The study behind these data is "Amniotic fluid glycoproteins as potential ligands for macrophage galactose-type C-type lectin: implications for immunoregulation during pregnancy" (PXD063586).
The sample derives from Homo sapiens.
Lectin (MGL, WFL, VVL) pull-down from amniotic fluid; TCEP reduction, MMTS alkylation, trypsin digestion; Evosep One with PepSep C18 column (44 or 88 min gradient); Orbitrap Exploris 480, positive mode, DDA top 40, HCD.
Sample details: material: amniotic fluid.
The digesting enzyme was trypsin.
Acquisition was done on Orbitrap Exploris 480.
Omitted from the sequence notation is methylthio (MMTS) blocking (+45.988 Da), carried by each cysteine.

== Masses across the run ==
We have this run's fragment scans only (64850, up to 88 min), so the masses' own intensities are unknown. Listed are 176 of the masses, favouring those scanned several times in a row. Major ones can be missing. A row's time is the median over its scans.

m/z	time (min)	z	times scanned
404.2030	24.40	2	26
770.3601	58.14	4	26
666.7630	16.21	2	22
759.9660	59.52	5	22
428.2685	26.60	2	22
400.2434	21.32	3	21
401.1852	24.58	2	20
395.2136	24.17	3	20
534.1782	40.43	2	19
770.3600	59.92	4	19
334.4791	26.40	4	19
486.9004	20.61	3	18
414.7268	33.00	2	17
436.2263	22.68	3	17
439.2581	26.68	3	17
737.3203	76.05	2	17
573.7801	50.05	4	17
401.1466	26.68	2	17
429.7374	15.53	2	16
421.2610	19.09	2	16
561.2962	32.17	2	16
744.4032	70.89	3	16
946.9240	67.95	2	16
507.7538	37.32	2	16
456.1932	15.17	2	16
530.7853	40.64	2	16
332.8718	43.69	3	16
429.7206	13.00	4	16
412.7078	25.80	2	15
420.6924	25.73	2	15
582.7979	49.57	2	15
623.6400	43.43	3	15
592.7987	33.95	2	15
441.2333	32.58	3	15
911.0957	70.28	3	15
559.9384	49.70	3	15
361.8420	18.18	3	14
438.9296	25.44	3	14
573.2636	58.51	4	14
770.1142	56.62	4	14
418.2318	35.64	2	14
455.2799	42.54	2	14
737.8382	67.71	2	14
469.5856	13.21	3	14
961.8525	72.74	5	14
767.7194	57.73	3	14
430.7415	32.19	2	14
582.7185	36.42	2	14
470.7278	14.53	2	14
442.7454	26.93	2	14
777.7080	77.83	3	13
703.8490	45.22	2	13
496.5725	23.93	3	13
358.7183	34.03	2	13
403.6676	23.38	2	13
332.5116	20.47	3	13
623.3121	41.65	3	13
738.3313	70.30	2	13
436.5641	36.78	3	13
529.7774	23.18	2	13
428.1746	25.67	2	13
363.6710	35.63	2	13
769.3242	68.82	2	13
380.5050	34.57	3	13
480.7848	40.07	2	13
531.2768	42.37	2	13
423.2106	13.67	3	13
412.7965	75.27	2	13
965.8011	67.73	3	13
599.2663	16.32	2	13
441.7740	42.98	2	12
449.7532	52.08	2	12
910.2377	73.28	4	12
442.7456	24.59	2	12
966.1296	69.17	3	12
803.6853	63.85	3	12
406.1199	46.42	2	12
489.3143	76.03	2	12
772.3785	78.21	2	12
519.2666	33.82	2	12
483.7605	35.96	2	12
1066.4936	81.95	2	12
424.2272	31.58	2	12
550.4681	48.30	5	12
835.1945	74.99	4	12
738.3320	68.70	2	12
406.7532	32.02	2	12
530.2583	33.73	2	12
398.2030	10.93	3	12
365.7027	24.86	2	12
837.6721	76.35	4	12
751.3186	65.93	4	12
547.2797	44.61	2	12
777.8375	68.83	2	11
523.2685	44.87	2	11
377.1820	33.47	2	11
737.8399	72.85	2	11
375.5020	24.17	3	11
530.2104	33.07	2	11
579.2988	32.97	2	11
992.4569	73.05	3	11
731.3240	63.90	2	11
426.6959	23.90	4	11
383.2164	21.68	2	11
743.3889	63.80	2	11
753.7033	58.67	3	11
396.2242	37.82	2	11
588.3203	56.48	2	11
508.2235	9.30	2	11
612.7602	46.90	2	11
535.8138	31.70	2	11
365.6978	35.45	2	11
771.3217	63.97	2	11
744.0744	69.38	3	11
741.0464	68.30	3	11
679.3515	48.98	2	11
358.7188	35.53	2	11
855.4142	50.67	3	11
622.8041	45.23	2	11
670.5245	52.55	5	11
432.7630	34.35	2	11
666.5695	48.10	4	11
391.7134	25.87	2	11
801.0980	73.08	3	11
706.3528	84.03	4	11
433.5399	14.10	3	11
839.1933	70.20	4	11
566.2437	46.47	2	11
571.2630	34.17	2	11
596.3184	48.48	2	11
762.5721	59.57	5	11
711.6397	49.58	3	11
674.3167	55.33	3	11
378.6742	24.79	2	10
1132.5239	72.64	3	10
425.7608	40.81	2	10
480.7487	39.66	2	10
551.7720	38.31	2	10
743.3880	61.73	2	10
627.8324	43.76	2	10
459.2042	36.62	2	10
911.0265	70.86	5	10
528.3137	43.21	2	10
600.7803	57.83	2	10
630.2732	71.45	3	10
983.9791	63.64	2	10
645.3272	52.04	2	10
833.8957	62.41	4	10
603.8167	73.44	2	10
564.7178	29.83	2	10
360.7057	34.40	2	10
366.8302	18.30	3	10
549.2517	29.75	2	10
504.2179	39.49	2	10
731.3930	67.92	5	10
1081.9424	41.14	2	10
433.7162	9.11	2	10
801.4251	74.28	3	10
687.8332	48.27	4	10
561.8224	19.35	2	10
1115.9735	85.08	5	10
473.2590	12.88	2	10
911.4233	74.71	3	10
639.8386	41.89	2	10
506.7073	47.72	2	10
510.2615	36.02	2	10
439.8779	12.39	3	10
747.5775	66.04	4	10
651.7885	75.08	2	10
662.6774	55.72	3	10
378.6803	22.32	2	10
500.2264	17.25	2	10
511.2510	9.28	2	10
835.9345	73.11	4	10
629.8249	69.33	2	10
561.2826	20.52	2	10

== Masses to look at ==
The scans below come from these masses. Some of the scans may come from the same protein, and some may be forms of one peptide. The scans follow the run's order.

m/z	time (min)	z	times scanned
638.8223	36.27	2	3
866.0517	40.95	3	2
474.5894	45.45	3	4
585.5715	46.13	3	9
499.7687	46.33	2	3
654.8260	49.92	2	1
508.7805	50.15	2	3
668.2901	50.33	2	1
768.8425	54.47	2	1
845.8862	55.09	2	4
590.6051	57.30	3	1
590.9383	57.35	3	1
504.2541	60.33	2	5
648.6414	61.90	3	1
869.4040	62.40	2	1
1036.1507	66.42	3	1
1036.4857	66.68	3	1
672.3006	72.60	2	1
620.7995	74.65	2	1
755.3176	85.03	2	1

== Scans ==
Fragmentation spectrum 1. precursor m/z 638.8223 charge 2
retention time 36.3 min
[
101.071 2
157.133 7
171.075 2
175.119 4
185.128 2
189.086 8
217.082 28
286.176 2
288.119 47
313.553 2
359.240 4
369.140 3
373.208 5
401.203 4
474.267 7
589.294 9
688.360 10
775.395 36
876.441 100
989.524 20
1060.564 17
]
Putative IDs:
- SEAITSVDDAIR - 99%
Source protein: Epidermal growth factor receptor kinase substrate 8-like protein 2 (EPS8L2, Q9H6S3)
Fragment assignments: 157.133 -> int(AI-CO) | 175.119 -> y1+ | 185.128 -> int(AI) | 189.086 -> a2+ | 217.082 -> b2+ | 286.176 -> int(AIT) | 288.119 -> b3+ | 359.240 -> y3+ | 373.208 -> a4+ | 401.203 -> b4+ | 474.267 -> y4+ | 775.395 -> y7+ | 876.441 -> y8+ | 989.524 -> y9+ | 1060.564 -> y10+

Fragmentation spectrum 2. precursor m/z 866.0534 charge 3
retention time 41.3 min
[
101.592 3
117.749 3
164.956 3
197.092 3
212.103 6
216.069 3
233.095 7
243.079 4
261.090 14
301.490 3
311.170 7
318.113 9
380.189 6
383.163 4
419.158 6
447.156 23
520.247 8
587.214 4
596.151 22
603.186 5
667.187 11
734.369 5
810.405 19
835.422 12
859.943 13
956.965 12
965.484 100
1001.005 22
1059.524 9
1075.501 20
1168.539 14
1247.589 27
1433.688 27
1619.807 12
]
Putative IDs:
- (+26)-M(ox)SGECAPNVSVSVSTSHTTISGGGSR - 90%
Source protein: Keratin, type II cytoskeletal 1 (KRT1, P04264) (or a close relative), a common contaminant
Fragment assignments: 197.092 -> b2-CH4SO+ | 212.103 -> int(PN) | 233.095 -> a2+ | 243.079 -> b2-H2O+ | 261.090 -> b2+ | 311.170 -> int(PNV) | 318.113 -> b3+ | 419.158 -> a4+ | 447.156 -> b4+ | 520.247 -> y6+ | 596.151 -> b5+ | 603.186 -> b6-CH4SO+ | 667.187 -> b6+ | 734.369 -> y8+ | 810.405 -> y17++ | 835.422 -> y9+ | 859.943 -> y18++ | 956.965 -> y20-NH3++ | 965.484 -> y20++ | 1001.005 -> y21++ | 1059.524 -> y11+ | 1075.501 -> y22++ | 1168.539 -> y24++ | 1247.589 -> y13+ | 1433.688 -> y15+ | 1619.807 -> y17+

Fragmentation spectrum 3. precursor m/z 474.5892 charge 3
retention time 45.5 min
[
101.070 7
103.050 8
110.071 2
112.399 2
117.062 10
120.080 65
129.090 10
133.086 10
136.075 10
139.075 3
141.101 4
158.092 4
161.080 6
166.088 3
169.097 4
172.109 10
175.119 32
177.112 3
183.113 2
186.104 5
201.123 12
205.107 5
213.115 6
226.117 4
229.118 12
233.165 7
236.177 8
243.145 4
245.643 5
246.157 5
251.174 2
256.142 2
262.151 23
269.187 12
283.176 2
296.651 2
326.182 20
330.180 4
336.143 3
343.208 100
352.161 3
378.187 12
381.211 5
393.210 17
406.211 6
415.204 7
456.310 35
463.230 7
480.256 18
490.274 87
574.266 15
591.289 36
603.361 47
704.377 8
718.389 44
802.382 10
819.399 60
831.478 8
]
Putative IDs:
- KNYGQLDIFPAR - 99%
Source protein: Mucin-1 (MUC1, P15941)
Fragment assignments: 101.070 -> Imm-Q | 120.080 -> Imm-F | 136.075 -> Imm-Y | 141.101 -> int(PA-CO) | 158.092 -> y1-NH3+ | 169.097 -> int(PA) | 172.109 -> y3++ | 175.119 -> y1+ | 201.123 -> int(LD-CO) | 226.117 -> b2-NH3+ | 229.118 -> int(LD) | 243.145 -> b2+ | 245.643 -> y4++ | 246.157 -> y2+ | 326.182 -> y3-NH3+ | 343.208 -> y3+ | 406.211 -> b3+ | 463.230 -> b4+ | 490.274 -> y4+ | 574.266 -> b5-NH3+ | 591.289 -> b5+ | 603.361 -> y5+ | 704.377 -> b6+ | 718.389 -> y6+ | 802.382 -> b7-NH3+ | 819.399 -> b7+ | 831.478 -> y7+

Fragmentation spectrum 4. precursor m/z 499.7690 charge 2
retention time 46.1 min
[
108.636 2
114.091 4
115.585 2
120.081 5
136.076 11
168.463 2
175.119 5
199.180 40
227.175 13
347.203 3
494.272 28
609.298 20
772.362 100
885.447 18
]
Putative IDs:
- ILYDFTAR - 99%
Source protein: Epidermal growth factor receptor kinase substrate 8-like protein 2 (EPS8L2, Q9H6S3)
Fragment assignments: 120.081 -> Imm-F | 136.076 -> Imm-Y | 175.119 -> y1+ | 199.180 -> a2+ | 227.175 -> b2+ | 347.203 -> y3+ | 494.272 -> y4+ | 609.298 -> y5+ | 772.362 -> y6+ | 885.447 -> y7+

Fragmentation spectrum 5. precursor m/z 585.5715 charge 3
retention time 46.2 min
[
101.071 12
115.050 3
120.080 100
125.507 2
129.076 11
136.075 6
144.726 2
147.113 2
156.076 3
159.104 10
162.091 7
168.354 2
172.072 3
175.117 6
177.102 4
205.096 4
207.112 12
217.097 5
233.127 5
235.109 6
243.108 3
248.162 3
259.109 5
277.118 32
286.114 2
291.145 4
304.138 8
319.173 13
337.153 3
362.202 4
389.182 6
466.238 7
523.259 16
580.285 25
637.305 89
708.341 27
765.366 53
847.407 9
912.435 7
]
Putative IDs:
- FSSCGGGGGSFGAGGGFGSR - 99%
Source protein: Keratin, type II cytoskeletal 1 (KRT1, P04264) (or a close relative), a common contaminant
Fragment assignments: 115.050 -> int(GG) | 120.080 -> Imm-F | 172.072 -> int(GGG) | 175.117 -> y1+ | 177.102 -> int(FG-CO) | 205.096 -> int(FG) | 207.112 -> a2+ | 217.097 -> b2-H2O+ | 235.109 -> b2+ | 243.108 -> int(GAGG) | 319.173 -> y3+ | 466.238 -> y4+ | 523.259 -> y5+ | 580.285 -> y6+ | 637.305 -> y7+ | 708.341 -> y8+ | 765.366 -> y9+ | 912.435 -> y10+

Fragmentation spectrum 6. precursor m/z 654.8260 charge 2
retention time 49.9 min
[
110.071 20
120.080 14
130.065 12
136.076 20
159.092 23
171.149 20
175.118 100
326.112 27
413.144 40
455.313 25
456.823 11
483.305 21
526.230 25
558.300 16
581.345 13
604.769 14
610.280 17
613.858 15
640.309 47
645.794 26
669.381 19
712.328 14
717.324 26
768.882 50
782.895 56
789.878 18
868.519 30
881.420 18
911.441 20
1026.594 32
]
Putative IDs: not identified

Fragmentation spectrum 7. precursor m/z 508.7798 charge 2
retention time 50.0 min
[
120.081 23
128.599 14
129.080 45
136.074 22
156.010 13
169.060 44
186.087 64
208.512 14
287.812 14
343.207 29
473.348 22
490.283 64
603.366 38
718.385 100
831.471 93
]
Relative to scan 3, this peptide measures about 405.20 Da lighter. Shared peaks include that scan's y3+, y4+, y5+, y6+ and y7+. Moved by the same mass: that scan's b5+ to 186.087 (b2+ here).
Putative IDs:
- GQLDIFPAR - 99%
Source protein: Mucin-1 (MUC1, P15941)
Fragment assignments: 120.081 -> Imm-F | 169.060 -> b2-NH3+ | 186.087 -> b2+ | 343.207 -> y3+ | 490.283 -> y4+ | 603.366 -> y5+ | 718.385 -> y6+ | 831.471 -> y7+

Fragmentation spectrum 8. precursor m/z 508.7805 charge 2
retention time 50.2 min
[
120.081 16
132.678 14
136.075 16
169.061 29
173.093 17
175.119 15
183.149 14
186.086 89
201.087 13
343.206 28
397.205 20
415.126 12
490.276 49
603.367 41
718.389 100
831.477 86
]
The same precursor as scan 7 and at about the same time. The peaks in common include scan 7's b2+, y3+, y4+, y5+, y6+ and y7+.
Putative IDs:
- GQLDIFPAR - 99%
Source protein: Mucin-1 (MUC1, P15941)
Fragment assignments: 120.081 -> Imm-F | 169.061 -> b2-NH3+ | 175.119 -> y1+ | 186.086 -> b2+ | 343.206 -> y3+ | 490.276 -> y4+ | 603.367 -> y5+ | 718.389 -> y6+ | 831.477 -> y7+

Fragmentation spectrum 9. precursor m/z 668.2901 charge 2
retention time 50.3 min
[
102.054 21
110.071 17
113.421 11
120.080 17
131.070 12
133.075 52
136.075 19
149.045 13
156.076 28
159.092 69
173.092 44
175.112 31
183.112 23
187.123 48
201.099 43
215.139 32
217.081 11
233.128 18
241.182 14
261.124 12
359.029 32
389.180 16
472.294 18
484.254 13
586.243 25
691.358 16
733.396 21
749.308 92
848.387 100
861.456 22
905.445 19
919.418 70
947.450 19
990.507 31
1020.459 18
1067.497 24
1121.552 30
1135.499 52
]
Putative IDs:
- AEDTAVYYCVR - 99%
Source protein: Probable non-functional immunoglobulin heavy variable 3-35 (IGHV3-35, A0A0C4DH35)
Fragment assignments: 102.054 -> Imm-E | 136.075 -> Imm-Y | 173.092 -> a2+ | 586.243 -> y4+ | 749.308 -> y5+ | 848.387 -> y6+ | 919.418 -> y7+ | 1020.459 -> y8+ | 1135.499 -> y9+

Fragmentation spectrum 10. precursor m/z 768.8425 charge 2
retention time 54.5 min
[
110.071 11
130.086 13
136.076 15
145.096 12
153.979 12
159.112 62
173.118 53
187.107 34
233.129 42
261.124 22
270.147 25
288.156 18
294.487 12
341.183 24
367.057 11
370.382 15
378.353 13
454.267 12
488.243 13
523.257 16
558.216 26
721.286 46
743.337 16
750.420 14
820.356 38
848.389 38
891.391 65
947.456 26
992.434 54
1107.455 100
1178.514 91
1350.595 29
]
Putative IDs:
- SVTAADTAVYYCAR - 99%
Source protein: Immunoglobulin heavy variable 4-4 (IGHV4-4, A0A075B6R2) (or a close relative)
Fragment assignments: 136.076 -> Imm-Y | 159.112 -> a2+ | 187.107 -> b2+ | 270.147 -> b3-H2O+ | 288.156 -> b3+ | 341.183 -> b4-H2O+ | 558.216 -> y4+ | 721.286 -> y5+ | 820.356 -> y6+ | 891.391 -> y7+ | 992.434 -> y8+ | 1107.455 -> y9+ | 1178.514 -> y10+ | 1350.595 -> y12+

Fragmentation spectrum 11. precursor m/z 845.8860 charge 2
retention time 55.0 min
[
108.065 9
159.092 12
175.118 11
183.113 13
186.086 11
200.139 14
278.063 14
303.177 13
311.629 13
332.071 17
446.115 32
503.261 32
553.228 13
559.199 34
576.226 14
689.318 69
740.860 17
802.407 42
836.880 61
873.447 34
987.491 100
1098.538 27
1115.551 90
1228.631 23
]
Putative IDs:
- QCANLQNAIADAEQR - 99%
Source protein: Keratin, type II cytoskeletal 5 (KRT5, P13647) (or a close relative), a common contaminant
Fragment assignments: 175.118 -> y1+ | 186.086 -> int(AN) | 278.063 -> b2+ | 303.177 -> y2+ | 332.071 -> b3-NH3+ | 446.115 -> b4-NH3+ | 503.261 -> y4+ | 559.199 -> b5-NH3+ | 576.226 -> b5+ | 689.318 -> y6+ | 802.407 -> y7+ | 836.880 -> prec-H2O++ | 873.447 -> y8+ | 987.491 -> y9+ | 1098.538 -> y10-NH3+ | 1115.551 -> y10+ | 1228.631 -> y11+

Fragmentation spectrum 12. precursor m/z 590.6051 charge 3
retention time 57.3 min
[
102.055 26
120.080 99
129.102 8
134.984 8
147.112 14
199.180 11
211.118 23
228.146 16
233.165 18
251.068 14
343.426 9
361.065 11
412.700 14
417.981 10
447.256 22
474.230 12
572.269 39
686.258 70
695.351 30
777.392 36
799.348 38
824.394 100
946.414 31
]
Putative IDs:
- ARPPSEGEFIDCFQK - 90%
Source protein: Epidermal growth factor receptor kinase substrate 8-like protein 2 (EPS8L2, Q9H6S3)
Fragment assignments: 102.055 -> Imm-E | 120.080 -> Imm-F | 129.102 -> y1-H2O+ | 147.112 -> y1+ | 211.118 -> b2-NH3+ | 228.146 -> b2+ | 412.700 -> b8++ | 686.258 -> y5+ | 695.351 -> b7+ | 799.348 -> y6+ | 824.394 -> b8+ | 946.414 -> y7+

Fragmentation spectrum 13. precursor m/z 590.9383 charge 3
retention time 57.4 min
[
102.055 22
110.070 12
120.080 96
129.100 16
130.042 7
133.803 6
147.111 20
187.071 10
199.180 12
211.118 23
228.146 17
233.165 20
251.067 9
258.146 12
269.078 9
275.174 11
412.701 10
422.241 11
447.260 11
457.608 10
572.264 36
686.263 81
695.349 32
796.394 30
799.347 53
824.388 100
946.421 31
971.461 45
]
Putative IDs:
- ARPPSEGEFIDCFQK as its M+1 isotope - 99%
Source protein: Epidermal growth factor receptor kinase substrate 8-like protein 2 (EPS8L2, Q9H6S3)
Fragment assignments: 102.055 -> Imm-E | 120.080 -> Imm-F | 147.111 -> y1+ | 187.071 -> int(EG) | 211.118 -> b2-NH3+ | 228.146 -> b2+ | 258.146 -> y2-NH3+ | 275.174 -> y2+ | 412.701 -> b8++ | 422.241 -> y3+ | 686.263 -> y5+ | 695.349 -> b7+ | 796.394 -> a8+ | 799.347 -> y6+ | 824.388 -> b8+ | 946.421 -> y7+ | 971.461 -> b9+

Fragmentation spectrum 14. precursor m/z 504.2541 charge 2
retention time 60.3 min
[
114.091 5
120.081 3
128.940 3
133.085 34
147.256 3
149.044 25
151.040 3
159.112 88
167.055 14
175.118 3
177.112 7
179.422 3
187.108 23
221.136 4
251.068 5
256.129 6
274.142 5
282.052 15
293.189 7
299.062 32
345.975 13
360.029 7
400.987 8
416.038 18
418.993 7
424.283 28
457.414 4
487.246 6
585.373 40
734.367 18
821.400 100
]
Putative IDs:
- SVSCPLLSR - 98%
Source protein: Epidermal growth factor receptor kinase substrate 8-like protein 2 (EPS8L2, Q9H6S3)
Fragment assignments: 159.112 -> a2+ | 175.118 -> y1+ | 187.108 -> b2+ | 256.129 -> b3-H2O+ | 274.142 -> b3+ | 293.189 -> y5++ | 585.373 -> y5+ | 734.367 -> y6+ | 821.400 -> y7+

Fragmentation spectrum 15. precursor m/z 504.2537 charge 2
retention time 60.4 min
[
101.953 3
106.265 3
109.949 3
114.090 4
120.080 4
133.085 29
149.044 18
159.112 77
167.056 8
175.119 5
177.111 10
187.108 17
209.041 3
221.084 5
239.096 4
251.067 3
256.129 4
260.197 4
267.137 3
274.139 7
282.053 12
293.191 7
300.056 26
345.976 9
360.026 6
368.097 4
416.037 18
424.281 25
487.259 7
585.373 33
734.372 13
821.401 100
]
The same precursor as scan 14 and at about the same time. Recurring here: that scan's b2+, b3+, y1+, y5+, y5++, y6+ and y7+.
Putative IDs:
- SVSCPLLSR - 95%
Source protein: Epidermal growth factor receptor kinase substrate 8-like protein 2 (EPS8L2, Q9H6S3)
Fragment assignments: 159.112 -> a2+ | 175.119 -> y1+ | 187.108 -> b2+ | 256.129 -> b3-H2O+ | 274.139 -> b3+ | 293.191 -> y5++ | 585.373 -> y5+ | 734.372 -> y6+ | 821.401 -> y7+

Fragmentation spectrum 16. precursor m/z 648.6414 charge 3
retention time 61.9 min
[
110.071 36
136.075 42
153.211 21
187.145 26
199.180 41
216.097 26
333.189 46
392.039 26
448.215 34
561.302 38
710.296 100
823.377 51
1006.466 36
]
Putative IDs:
- NLNEKDYELLCLDGTR as its M+2 isotope - 90%
Source protein: Serotransferrin (TF, P02787)
Fragment assignments: 136.075 -> Imm-Y | 216.097 -> y4-NH3++ | 333.189 -> y3+ | 448.215 -> y4+ | 561.302 -> y5+ | 710.296 -> y6+ | 823.377 -> y7+

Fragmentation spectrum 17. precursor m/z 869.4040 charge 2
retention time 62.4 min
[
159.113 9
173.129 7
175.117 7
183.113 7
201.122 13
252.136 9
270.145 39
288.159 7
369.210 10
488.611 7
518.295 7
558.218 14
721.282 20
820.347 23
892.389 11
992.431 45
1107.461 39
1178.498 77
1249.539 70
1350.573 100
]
Putative IDs:
- LSSVTAADTAVYYCAR as its M+1 isotope - 99%
Source protein: Immunoglobulin heavy variable 4-4 (IGHV4-4, A0A075B6R2) (or a close relative)
Fragment assignments: 173.129 -> a2+ | 175.117 -> y1+ | 183.113 -> b2-H2O+ | 201.122 -> b2+ | 270.145 -> b3-H2O+ | 288.159 -> b3+ | 369.210 -> b4-H2O+ | 558.218 -> y4+ | 721.282 -> y5+ | 820.347 -> y6+ | 992.431 -> y8+ | 1107.461 -> y9+ | 1178.498 -> y10+ | 1249.539 -> y11+ | 1350.573 -> y12+

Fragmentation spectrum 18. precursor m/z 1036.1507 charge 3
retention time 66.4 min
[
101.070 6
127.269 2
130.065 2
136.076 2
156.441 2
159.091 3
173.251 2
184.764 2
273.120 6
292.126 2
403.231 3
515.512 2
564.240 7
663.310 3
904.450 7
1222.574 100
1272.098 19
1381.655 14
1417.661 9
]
Putative IDs:
- SGQAGYVPCNILGEARPEDAGAPFEQAGQK - 60%
Source protein: Epidermal growth factor receptor kinase substrate 8-like protein 2 (EPS8L2, Q9H6S3), if the peptide is right
Fragment assignments: 101.070 -> Imm-Q | 136.076 -> Imm-Y | 273.120 -> b3+ | 403.231 -> y4+ | 564.240 -> b6+ | 663.310 -> b7+ | 904.450 -> y8+ | 1222.574 -> y23++ | 1272.098 -> y24++ | 1417.661 -> y27++

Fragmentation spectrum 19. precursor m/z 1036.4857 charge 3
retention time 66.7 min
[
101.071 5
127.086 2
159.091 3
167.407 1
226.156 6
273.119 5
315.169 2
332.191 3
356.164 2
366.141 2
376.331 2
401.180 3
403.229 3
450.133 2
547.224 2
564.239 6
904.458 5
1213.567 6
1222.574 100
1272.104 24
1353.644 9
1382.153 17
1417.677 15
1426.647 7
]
Putative IDs:
- SGQAGYVPCNILGEARPEDAGAPFEQAGQK as its M+1 isotope - 90%
Source protein: Epidermal growth factor receptor kinase substrate 8-like protein 2 (EPS8L2, Q9H6S3)
Fragment assignments: 101.071 -> Imm-Q | 273.119 -> b3+ | 315.169 -> y3-NH3+ | 332.191 -> y3+ | 401.180 -> b5+ | 403.229 -> y4+ | 547.224 -> b6-NH3+ | 564.239 -> b6+ | 904.458 -> y8+ | 1213.567 -> y23-H2O++ | 1222.574 -> y23++ | 1272.104 -> y24++ | 1353.644 -> y25++ | 1382.153 -> y26++ | 1417.677 -> y27++ | 1426.647 -> y14-H2O+

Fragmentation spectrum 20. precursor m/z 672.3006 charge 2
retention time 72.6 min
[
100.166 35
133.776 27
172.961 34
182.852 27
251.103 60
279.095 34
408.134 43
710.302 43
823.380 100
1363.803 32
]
Putative IDs:
- DYELLCLDGTR - 90%
Source protein: Serotransferrin (TF, P02787)
Fragment assignments: 251.103 -> a2+ | 279.095 -> b2+ | 408.134 -> b3+ | 710.302 -> y6+ | 823.380 -> y7+

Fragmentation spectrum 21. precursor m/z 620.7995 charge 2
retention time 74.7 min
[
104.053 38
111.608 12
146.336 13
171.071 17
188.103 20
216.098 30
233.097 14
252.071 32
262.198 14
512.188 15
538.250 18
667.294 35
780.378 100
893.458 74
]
Putative IDs:
- NTMILEICTR as its M+1 isotope - 99%
Source protein: Complement C3 (C3, P01024)
Fragment assignments: 104.053 -> Imm-M | 188.103 -> a2+ | 216.098 -> b2+ | 233.097 -> int(TM) | 538.250 -> y4+ | 667.294 -> y5+ | 780.378 -> y6+ | 893.458 -> y7+

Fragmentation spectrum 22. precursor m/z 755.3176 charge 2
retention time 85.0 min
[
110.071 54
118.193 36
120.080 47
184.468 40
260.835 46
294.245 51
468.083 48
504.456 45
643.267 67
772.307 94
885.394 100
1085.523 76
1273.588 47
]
Putative IDs:
- CSTSSLLEACTFR - 90%
Source protein: Serotransferrin (TF, P02787)
Fragment assignments: 120.080 -> Imm-F | 643.267 -> y5+ | 772.307 -> y6+ | 885.394 -> y7+ | 1273.588 -> y11+

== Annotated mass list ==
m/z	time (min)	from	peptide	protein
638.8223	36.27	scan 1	SEAITSVDDAIR	EPS8L2
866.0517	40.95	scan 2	(+26)-M(ox)SGECAPNVSVSVSTSHTTISGGGSR	KRT1 (or a close relative), a contaminant
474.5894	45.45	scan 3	KNYGQLDIFPAR	MUC1
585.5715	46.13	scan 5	FSSCGGGGGSFGAGGGFGSR	KRT1 (or a close relative), a contaminant
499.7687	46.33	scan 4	ILYDFTAR	EPS8L2
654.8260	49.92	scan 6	unknown	-
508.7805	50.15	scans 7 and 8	GQLDIFPAR	MUC1
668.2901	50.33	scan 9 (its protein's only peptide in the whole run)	AEDTAVYYCVR	IGHV3-35 (rests on one peptide)
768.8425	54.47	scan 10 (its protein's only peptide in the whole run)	SVTAADTAVYYCAR	IGHV4-4 (or a close relative) (rests on one peptide)
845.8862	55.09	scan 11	QCANLQNAIADAEQR	KRT5 (or a close relative), a contaminant
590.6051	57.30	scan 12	ARPPSEGEFIDCFQK	EPS8L2
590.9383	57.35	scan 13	ARPPSEGEFIDCFQK as its M+1 isotope	EPS8L2
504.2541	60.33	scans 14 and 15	SVSCPLLSR	EPS8L2
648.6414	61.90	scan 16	NLNEKDYELLCLDGTR as its M+2 isotope	TF
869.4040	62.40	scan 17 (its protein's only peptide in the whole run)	LSSVTAADTAVYYCAR as its M+1 isotope	IGHV4-4 (or a close relative) (rests on one peptide)
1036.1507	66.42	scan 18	SGQAGYVPCNILGEARPEDAGAPFEQAGQK (uncertain)	EPS8L2, if the peptide is right
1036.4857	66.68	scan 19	SGQAGYVPCNILGEARPEDAGAPFEQAGQK as its M+1 isotope	EPS8L2
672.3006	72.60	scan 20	DYELLCLDGTR	TF
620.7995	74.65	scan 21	NTMILEICTR as its M+1 isotope	C3
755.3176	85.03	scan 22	CSTSSLLEACTFR	TF

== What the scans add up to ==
- Scans 1, 4, 12, 13, 14, 15 and 19: 5 peptides of Epidermal growth factor receptor kinase substrate 8-like protein 2 (EPS8L2, Q9H6S3). These scans cover residues 65-76, 306-320, 366-374, 499-506 and 535-564 of its 715 residues. Scan 18 may belong here too.
- Scans 2 and 5: 2 peptides of Keratin, type II cytoskeletal 1 (KRT1, P04264), a common contaminant. These scans cover residues 46-65 and 493-518 of its 644 residues.
- Scans 3, 7 and 8: 2 peptides of Mucin-1 (MUC1, P15941). These scans cover residues 1189-1200 of its 1255 residues.
- Scans 10 and 17: 2 peptides of Immunoglobulin heavy variable 4-4 (IGHV4-4, A0A075B6R2). These scans cover residues 102-117 of its 117 residues. Each could also come from a close relative.
- Scans 16, 20 and 22: 3 peptides of Serotransferrin (TF, P02787). These scans cover residues 572-587 and 684-696 of its 698 residues.